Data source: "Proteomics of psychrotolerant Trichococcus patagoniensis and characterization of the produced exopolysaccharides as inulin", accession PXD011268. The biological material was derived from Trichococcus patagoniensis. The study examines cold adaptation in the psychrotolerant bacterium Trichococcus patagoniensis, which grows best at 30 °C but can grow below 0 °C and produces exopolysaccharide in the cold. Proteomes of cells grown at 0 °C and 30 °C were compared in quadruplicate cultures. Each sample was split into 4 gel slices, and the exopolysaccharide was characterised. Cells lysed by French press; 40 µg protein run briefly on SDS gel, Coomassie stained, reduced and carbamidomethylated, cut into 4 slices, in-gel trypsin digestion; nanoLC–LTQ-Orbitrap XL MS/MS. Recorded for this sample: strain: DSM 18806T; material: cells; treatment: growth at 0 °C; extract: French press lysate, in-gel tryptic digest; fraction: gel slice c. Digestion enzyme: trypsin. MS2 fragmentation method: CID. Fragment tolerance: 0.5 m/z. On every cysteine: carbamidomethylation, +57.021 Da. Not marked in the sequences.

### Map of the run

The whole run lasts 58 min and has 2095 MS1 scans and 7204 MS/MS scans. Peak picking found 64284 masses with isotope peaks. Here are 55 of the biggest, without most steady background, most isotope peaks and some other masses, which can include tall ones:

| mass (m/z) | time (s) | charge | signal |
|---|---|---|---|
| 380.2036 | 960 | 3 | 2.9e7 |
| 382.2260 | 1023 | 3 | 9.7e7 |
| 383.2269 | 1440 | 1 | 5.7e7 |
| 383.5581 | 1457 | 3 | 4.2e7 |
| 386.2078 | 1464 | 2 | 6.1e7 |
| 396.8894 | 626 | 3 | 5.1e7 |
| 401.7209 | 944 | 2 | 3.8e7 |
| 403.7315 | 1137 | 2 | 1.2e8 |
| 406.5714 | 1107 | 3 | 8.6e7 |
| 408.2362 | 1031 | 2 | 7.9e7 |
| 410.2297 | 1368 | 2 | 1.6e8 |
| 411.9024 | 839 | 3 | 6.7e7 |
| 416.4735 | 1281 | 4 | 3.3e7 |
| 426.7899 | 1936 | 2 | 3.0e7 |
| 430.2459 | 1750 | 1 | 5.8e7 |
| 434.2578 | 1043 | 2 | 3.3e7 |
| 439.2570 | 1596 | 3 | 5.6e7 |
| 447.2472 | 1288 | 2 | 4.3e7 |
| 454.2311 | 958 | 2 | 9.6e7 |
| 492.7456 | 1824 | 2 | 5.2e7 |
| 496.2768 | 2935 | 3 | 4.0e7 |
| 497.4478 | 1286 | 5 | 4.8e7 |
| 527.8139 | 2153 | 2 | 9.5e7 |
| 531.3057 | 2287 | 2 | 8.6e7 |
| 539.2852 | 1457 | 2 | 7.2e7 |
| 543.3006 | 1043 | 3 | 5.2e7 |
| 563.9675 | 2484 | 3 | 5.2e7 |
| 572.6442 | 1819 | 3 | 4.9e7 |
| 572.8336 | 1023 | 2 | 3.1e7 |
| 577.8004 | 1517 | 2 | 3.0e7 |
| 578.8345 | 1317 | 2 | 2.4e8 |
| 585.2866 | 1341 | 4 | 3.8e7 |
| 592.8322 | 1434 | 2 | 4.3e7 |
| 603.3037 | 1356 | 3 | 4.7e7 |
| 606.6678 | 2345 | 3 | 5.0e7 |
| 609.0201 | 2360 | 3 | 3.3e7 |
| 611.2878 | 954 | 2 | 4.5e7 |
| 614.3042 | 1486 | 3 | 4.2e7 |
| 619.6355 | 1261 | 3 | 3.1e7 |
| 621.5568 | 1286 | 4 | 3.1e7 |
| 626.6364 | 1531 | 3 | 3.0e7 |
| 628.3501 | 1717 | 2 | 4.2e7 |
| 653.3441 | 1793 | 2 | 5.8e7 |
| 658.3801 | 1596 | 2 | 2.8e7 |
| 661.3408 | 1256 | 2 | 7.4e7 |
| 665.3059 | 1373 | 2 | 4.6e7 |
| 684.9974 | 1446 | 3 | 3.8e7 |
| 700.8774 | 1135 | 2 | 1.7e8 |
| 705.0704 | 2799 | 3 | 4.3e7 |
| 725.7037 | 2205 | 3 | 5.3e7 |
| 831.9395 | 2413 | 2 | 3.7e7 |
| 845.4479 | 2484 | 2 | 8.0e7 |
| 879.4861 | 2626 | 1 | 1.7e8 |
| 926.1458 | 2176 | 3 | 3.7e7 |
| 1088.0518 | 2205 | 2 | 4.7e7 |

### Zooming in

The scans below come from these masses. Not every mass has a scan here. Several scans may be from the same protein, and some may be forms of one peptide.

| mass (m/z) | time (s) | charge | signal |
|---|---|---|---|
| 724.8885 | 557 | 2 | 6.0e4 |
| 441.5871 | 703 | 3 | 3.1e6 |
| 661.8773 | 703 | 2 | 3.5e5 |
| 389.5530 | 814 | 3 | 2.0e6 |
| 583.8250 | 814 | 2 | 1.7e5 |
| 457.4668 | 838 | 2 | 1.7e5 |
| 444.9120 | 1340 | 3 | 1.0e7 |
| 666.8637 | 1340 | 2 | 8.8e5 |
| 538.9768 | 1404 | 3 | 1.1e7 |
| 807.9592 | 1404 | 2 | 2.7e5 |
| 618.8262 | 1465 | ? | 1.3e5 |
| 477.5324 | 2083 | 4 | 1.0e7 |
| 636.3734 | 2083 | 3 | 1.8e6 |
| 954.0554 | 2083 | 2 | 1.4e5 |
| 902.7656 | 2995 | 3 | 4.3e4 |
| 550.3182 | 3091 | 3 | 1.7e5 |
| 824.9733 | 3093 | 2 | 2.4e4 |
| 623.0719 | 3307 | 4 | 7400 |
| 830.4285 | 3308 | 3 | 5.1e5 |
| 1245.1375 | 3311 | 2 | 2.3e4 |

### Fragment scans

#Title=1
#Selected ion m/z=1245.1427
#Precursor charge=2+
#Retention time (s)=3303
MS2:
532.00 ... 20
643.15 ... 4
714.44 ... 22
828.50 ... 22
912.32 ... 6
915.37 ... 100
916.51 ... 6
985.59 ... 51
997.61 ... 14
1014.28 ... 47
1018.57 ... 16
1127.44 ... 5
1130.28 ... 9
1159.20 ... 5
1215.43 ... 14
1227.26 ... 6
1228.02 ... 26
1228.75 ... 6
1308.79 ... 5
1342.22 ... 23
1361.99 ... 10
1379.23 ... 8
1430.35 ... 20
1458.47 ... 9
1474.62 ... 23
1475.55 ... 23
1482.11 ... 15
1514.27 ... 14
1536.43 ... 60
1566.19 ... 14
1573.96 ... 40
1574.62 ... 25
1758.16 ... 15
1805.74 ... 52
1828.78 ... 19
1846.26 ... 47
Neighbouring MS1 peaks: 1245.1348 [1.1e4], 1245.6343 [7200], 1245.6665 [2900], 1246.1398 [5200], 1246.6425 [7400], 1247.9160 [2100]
Proposed peptide: ELAEQLYQTASQLVSNAPEEIR, very likely
Fragment assignments: 915.37: y8; 1805.74: y16; 1014.28: y9; 1574.62: b14; 1475.55: b13; 828.50: y7; 714.44: y6; 1828.78: b17-18; 1458.47: b13-17; 1130.28: b10-17; 916.51: y8 13C; 1127.44: y10; 643.15: y5

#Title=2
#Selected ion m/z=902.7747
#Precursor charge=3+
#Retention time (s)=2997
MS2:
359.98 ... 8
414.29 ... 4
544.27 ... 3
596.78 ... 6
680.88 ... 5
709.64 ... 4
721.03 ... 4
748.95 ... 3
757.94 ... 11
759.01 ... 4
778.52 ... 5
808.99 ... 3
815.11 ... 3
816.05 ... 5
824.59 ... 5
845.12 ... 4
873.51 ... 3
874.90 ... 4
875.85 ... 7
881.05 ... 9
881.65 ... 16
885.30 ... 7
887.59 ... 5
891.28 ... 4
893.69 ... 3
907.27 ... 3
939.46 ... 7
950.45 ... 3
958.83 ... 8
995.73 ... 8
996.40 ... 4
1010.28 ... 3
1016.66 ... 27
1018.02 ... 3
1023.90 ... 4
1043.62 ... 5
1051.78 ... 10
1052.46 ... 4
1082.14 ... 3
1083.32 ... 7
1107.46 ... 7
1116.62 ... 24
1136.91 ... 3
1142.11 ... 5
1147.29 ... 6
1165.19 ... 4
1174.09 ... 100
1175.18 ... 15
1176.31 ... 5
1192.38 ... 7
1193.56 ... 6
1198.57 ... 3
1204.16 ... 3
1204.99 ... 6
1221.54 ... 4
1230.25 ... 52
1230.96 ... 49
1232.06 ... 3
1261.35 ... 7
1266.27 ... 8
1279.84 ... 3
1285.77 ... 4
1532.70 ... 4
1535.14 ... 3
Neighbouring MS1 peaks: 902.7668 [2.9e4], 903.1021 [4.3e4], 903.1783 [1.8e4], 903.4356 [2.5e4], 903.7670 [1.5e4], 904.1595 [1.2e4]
Proposed peptide: M(+15.99)VIDEADM(+15.99)TLDLGFLHDVDQIAGR, near certain
Fragment assignments: 1174.09: y21^2; 1230.25: y22^2; 1016.66: y18^2; 1116.62: y20^2; 757.94: y7; 1051.78: y19^2; 359.98: b3; 1266.27: b11; 958.83: y17^2; 885.30: y16^2; 759.01: y7 13C; 544.27: y5; 1010.28: y9; 1279.84: y23^2

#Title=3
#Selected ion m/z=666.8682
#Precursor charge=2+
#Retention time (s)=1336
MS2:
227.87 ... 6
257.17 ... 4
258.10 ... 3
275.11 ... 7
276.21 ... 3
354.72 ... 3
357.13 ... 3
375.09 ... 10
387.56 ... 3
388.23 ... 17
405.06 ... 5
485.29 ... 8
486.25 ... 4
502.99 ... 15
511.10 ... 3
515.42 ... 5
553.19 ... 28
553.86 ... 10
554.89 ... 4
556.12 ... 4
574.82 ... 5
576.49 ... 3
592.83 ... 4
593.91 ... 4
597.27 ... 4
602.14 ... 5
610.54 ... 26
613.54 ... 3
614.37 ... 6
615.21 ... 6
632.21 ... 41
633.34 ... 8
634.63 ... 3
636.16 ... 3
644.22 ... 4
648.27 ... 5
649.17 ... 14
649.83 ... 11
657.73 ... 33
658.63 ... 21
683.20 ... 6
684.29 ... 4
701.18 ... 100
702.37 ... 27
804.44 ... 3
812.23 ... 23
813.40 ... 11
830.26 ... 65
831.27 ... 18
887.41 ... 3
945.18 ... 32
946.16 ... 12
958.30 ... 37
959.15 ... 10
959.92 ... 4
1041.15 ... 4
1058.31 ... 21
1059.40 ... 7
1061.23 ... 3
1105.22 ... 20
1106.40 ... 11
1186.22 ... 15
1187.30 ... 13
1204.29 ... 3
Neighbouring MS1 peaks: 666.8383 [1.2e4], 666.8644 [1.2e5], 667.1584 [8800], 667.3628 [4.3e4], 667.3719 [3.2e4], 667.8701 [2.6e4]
Proposed peptide: LNFKEPTDIQK, near certain
Fragment assignments: 701.18: y6; 830.26: y7; 632.21: b5; 958.30: y8; 657.73: precursor-18^2; 945.18: b8; 553.19: y9^2; 702.37: y6 13C; 610.54: y10^2; 812.23: b7-18 or y7-18; 1058.31: b9; 1105.22: y9; 831.27: y7 13C; 388.23: y3; 502.99: y4 or b4; 1186.22: b10; 1187.30: b10 13C; 946.16: b8 13C; 1106.40: y9 13C; 375.09: b3; 959.15: y8 13C; 633.34: b5 13C; 275.11: y2; 1059.40: b9 13C; 227.87: b2; 683.20: y6-18; 357.13: b3-18

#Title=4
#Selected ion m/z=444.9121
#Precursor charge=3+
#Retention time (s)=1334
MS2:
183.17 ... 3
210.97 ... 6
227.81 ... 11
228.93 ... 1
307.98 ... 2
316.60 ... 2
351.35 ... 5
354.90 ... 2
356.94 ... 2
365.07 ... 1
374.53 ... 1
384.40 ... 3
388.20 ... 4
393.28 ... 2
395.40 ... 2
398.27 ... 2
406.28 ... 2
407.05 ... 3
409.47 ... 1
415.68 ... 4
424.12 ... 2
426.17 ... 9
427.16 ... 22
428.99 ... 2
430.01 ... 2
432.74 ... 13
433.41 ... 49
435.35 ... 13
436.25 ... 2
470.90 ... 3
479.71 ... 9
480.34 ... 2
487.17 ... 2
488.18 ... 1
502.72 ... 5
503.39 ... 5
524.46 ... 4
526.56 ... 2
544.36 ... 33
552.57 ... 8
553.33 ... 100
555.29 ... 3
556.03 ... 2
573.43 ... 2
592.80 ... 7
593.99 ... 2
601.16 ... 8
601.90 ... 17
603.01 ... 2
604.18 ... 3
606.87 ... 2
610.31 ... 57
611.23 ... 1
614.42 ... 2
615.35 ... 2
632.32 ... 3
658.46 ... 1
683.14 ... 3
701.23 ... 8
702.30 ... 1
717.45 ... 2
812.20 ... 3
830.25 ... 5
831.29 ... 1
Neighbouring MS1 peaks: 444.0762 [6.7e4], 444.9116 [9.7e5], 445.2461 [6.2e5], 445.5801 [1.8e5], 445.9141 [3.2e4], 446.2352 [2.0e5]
The same neutral mass as scan 3, in a different charge state and at about the same time. The peaks in common include that scan's b2, b5, y3, y6, y9^2 and y10^2.
Proposed peptide: LNFKEPTDIQK, near certain
Fragment assignments: 553.33: y9^2; 610.31: y10^2; 544.36: y9-18^2; 227.81: b2; 479.71: y8^2; 701.23: y6; 210.97: b2-17; 351.35: y6^2; 388.20: y3; 604.18: y5; 632.32: b5; 316.60: b5^2; 702.30: y6 13C

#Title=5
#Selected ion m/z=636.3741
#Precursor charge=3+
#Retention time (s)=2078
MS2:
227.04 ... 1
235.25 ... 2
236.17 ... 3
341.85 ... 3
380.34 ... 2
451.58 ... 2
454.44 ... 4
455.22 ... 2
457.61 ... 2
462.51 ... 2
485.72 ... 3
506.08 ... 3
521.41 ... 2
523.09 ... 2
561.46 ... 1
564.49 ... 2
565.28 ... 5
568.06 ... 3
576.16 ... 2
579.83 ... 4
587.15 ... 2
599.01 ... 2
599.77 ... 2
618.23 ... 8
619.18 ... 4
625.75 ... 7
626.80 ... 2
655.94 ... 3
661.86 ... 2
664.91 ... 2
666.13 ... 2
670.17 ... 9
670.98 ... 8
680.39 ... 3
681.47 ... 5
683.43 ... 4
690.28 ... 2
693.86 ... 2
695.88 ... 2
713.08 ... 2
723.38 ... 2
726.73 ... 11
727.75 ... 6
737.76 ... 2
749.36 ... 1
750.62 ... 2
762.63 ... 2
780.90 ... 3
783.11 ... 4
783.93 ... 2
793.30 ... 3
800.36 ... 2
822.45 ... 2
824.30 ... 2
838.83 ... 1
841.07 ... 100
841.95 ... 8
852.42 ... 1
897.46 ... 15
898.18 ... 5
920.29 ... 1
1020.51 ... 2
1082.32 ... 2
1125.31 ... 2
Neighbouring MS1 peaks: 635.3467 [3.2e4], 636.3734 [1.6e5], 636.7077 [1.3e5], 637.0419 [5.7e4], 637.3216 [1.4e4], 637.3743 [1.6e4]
Proposed peptide: ILDLINEQALKIHTASK, very likely
Fragment assignments: 841.07: y15^2; 897.46: y16^2 or y8; 726.73: y13^2; 670.17: y12^2; 341.85: b3; 655.94: y6; 568.06: b5

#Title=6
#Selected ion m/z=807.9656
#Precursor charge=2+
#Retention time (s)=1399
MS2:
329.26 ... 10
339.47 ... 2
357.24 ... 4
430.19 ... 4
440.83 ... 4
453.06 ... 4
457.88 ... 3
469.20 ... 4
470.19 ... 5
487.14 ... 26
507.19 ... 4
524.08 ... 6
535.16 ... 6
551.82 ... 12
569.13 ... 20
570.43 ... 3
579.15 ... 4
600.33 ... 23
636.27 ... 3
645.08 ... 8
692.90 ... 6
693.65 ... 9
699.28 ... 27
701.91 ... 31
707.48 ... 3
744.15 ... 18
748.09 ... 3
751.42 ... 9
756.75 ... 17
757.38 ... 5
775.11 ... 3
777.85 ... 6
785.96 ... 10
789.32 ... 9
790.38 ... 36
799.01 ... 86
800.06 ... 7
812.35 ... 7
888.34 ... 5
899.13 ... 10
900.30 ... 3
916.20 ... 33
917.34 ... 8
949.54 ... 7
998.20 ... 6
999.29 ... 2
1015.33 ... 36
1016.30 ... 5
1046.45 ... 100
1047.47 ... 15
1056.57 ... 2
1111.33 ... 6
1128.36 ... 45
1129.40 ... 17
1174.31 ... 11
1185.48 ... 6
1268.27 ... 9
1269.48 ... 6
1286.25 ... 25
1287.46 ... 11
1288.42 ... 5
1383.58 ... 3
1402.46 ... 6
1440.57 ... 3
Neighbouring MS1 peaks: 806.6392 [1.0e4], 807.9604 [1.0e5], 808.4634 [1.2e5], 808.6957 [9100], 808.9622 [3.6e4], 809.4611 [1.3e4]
Proposed peptide: LVNNQPHIVIGTPGR, near certain
Fragment assignments: 1046.45: y10; 799.01: precursor-18^2; 1128.36: b10; 1015.33: b9; 916.20: b8; 701.91: y13^2; 699.28: y7; 487.14: y5; 600.33: y6; 569.13: b5; 1129.40: b10 13C; 1047.47: y10 13C; 1174.31: y11; 899.13: b8-17; 329.26: y3; 751.42: y14^2; 917.34: b8 13C; 949.54: y9; 812.35: y8; 1185.48: b11; 1111.33: b10-17; 1402.46: y13; 888.34: a8; 1016.30: b9 13C; 470.19: y5-17; 430.19: y4; 469.20: y5-18; 1440.57: b14; 900.30: b8-17 13C; 1383.58: b13

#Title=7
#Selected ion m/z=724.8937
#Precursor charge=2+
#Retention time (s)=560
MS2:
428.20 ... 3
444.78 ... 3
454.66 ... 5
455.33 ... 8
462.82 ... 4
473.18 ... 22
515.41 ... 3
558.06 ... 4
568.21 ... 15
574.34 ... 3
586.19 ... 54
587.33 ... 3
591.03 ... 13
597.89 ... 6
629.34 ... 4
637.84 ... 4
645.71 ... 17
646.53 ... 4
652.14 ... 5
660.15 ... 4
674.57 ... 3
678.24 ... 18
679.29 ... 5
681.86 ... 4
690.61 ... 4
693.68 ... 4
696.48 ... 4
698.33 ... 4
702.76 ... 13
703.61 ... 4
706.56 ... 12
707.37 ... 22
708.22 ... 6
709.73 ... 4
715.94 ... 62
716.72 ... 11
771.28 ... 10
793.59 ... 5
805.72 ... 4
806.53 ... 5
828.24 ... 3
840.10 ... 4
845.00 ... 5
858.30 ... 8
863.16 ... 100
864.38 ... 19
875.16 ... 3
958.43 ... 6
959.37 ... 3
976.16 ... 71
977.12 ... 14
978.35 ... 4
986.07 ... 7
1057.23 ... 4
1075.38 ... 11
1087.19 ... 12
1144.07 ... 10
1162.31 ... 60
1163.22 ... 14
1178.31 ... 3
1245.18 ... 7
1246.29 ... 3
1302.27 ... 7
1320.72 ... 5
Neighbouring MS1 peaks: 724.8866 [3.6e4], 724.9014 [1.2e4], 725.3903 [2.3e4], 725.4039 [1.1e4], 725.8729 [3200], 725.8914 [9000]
Proposed peptide: TGKSVIGQSQTGTGK, near certain
Fragment assignments: 863.16: y9; 976.16: y10; 715.94: precursor-18^2; 1162.31: y12; 586.19: b6; 473.18: b5; 678.24: y7; 645.71: y13^2; 568.21: b6-18; 977.12: y10 13C; 1163.22: y12 13C; 591.03: y6; 1087.19: b11; 1075.38: y11; 771.28: b8; 858.30: b9; 679.29: y7 13C; 558.06: a6; 660.15: y7-18; 462.82: y5; 840.10: b9-18; 1057.23: y11-18; 587.33: b6 13C

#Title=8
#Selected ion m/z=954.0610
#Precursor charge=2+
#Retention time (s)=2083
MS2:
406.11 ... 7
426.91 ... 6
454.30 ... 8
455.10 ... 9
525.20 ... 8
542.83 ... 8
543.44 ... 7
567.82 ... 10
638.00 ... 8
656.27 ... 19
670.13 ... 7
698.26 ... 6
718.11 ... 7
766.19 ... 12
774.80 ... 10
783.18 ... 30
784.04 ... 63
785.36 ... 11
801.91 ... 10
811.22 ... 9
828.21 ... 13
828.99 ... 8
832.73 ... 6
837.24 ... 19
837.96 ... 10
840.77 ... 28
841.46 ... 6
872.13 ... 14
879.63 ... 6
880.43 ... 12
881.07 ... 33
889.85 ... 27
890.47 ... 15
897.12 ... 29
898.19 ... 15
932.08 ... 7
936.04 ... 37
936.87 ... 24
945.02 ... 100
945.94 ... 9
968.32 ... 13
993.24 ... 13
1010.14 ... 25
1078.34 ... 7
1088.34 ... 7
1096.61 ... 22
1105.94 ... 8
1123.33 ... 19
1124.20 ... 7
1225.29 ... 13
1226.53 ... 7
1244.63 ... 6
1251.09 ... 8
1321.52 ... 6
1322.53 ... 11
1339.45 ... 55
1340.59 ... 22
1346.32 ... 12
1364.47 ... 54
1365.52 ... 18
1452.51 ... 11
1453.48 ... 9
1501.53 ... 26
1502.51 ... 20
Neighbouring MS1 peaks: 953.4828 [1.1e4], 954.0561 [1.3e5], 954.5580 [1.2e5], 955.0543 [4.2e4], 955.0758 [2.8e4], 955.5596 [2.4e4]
The same neutral mass as scan 5, at another charge and at about the same time. Recurring here: that scan's y6, y12^2 and y15^2.
Proposed peptide: ILDLINEQALKIHTASK, near certain
Fragment assignments: 945.02: precursor-18^2; 784.04: y7; 1339.45: y12; 1364.47: b12; 881.07: b16^2; 783.18: a7 or y14^2; 897.12: y8; 840.77: y15^2; 1501.53: b13; 1010.14: b9; 1340.59: y12 13C; 1502.51: b13 13C; 837.24: b15^2; 656.27: y6; 1123.33: b10; 1365.52: b12 13C; 898.19: y8 13C; 1225.29: y11; 993.24: b9-17; 968.32: y9; 766.19: y7-18; 1452.51: y13; 455.10: b4; 1453.48: y13 13C; 811.22: b7; 638.00: y6-18; 542.83: y5; 406.11: y4; 670.13: y12^2; 1078.34: y10-18; 1124.20: b10 13C; 1321.52: y12-18; 426.91: a4

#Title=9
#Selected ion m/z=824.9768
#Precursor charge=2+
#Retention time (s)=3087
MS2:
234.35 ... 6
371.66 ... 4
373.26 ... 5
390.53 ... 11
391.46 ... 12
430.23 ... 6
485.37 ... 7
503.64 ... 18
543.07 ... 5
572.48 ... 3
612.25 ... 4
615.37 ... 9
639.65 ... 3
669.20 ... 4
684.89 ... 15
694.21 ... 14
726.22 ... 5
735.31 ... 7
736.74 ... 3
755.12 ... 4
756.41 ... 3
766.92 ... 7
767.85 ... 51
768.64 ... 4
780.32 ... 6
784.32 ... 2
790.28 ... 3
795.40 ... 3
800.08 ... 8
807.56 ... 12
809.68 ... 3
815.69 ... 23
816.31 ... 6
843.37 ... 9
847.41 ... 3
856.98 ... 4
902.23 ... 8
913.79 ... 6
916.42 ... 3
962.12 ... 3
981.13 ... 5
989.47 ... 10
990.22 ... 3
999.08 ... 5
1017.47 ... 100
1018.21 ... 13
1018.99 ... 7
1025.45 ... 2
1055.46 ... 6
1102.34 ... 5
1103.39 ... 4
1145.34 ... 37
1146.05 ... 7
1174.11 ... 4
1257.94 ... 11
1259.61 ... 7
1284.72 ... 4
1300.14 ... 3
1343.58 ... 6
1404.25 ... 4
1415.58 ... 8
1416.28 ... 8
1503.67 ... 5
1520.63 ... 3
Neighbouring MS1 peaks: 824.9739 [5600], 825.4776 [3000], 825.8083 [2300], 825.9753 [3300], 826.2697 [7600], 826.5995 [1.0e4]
Proposed peptide: DFQLKPFLLEAISK, near certain
Fragment assignments: 1017.47: y9; 767.85: y13^2; 1145.34: y10; 815.69: precursor-18^2; 684.89: y12-18^2; 694.21: y12^2; 989.47: b8; 615.37: b5-17; 1415.58: b12; 373.26: b3-18; 1284.72: b11-18; 756.41: y7-17

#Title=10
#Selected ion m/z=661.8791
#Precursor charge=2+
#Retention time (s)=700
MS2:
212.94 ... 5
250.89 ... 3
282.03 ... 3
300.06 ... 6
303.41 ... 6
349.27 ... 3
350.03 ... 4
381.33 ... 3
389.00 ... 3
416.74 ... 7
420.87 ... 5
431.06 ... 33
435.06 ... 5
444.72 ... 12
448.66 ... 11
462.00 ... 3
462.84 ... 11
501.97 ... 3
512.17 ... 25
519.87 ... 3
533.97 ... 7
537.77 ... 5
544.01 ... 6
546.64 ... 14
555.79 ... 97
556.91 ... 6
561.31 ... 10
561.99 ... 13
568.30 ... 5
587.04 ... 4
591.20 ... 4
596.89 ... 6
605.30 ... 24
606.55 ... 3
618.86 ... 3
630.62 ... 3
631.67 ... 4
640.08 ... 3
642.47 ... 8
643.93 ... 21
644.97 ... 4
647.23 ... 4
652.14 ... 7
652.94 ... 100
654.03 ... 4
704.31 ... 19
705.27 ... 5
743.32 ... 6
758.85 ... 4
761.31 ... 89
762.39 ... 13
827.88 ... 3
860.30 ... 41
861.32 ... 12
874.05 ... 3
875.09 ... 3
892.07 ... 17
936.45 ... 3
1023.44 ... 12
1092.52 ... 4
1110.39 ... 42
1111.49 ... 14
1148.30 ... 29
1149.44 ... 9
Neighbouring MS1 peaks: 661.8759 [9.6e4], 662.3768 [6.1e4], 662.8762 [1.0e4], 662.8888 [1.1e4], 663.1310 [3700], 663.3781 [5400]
Proposed peptide: IVSYVGGTDKKR, near certain
Fragment assignments: 652.94: precursor-18^2; 555.79: y10^2; 761.31: y7; 1110.39: y10; 860.30: y8; 431.06: y3; 1148.30: b11; 512.17: y9^2; 605.30: y11^2; 704.31: y6; 892.07: b9; 546.64: y10-18^2; 1111.49: y10 13C; 762.39: y7 13C; 561.99: b5; 1023.44: y9; 861.32: y8 13C; 462.84: b4; 1149.44: b11 13C; 300.06: b3; 544.01: b5-18; 743.32: y7-18; 435.06: a4; 212.94: b2; 705.27: y6 13C; 647.23: y5; 1092.52: y10-18; 591.20: a6; 282.03: b3-18

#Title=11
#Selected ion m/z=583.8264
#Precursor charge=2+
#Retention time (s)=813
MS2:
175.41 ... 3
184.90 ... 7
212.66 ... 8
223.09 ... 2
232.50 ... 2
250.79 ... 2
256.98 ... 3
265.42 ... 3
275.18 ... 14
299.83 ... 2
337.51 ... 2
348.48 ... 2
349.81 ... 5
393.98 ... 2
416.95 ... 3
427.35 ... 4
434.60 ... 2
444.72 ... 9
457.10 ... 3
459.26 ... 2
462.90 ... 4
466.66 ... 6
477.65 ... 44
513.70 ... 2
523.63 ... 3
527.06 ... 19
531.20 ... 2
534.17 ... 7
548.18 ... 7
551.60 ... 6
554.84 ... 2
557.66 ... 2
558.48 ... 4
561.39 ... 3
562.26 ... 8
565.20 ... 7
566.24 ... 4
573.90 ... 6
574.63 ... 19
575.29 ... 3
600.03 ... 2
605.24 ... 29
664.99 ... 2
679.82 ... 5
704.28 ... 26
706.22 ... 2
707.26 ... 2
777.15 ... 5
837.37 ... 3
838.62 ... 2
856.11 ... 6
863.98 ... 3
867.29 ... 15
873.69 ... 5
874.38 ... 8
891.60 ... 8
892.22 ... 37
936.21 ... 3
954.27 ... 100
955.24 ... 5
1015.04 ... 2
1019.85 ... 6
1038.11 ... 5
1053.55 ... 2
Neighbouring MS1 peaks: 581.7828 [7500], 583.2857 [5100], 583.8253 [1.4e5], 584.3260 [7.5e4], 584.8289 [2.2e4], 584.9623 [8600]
Against scan 10, this peptide measures about 156.11 Da lighter. Recurring here: that scan's b5 and b9. Moved by the same mass: that scan's y3 to 275.18 (y2 here), y6 to 548.18 (y5 here), y7 to 605.24 (y6 here), y8 to 704.28 (y7 here), y9 to 867.29 (y8 here).
Proposed peptide: IVSYVGGTDKK, near certain
Fragment assignments: 954.27: y9; 477.65: y9^2; 892.22: b9; 605.24: y6; 704.28: y7; 527.06: y10^2; 574.63: precursor-18^2; 867.29: y8; 275.18: y2; 874.38: b9-18; 562.26: b5; 534.17: a5; 184.90: a2; 548.18: y5; 777.15: b8; 955.24: y9 13C; 256.98: y2-18; 531.20: y5-17

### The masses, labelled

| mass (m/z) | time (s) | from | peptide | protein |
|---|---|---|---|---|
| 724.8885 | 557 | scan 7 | TGKSVIGQSQTGTGK | cshB |
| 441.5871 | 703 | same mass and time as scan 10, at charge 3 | IVSYVGGTDKKR | cshB |
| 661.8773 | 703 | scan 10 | IVSYVGGTDKKR | cshB |
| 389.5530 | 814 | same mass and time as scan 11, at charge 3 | IVSYVGGTDKK | cshB |
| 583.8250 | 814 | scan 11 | IVSYVGGTDKK | cshB |
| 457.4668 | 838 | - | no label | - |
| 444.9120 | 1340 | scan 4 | LNFKEPTDIQK | cshB |
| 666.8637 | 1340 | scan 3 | LNFKEPTDIQK | cshB |
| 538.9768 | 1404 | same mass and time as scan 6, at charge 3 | LVNNQPHIVIGTPGR | cshB |
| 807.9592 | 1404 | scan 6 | LVNNQPHIVIGTPGR | cshB |
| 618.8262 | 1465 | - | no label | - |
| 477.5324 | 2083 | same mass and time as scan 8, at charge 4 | ILDLINEQALKIHTASK | cshB |
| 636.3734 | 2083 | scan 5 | ILDLINEQALKIHTASK | cshB |
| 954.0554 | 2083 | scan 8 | ILDLINEQALKIHTASK | cshB |
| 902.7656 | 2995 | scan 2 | M(+15.99)VIDEADM(+15.99)TLDLGFLHDVDQIAGR | cshB |
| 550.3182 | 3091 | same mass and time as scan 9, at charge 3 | DFQLKPFLLEAISK | cshB |
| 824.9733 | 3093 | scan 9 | DFQLKPFLLEAISK | cshB |
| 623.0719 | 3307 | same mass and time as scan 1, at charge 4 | ELAEQLYQTASQLVSNAPEEIR | cshB |
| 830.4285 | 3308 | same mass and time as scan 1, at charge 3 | ELAEQLYQTASQLVSNAPEEIR | cshB |
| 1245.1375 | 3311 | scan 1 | ELAEQLYQTASQLVSNAPEEIR | cshB |

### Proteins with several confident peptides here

- Scans 1, 2, 3, 4, 5, 6, 7, 8, 9, 10 and 11: 9 peptides of DEAD-box ATP-dependent RNA helicase CshB (cshB, A0A2T5ILC8). These scans cover residues 5-29, 37-51, 80-113 and 118-173 of its 438 residues.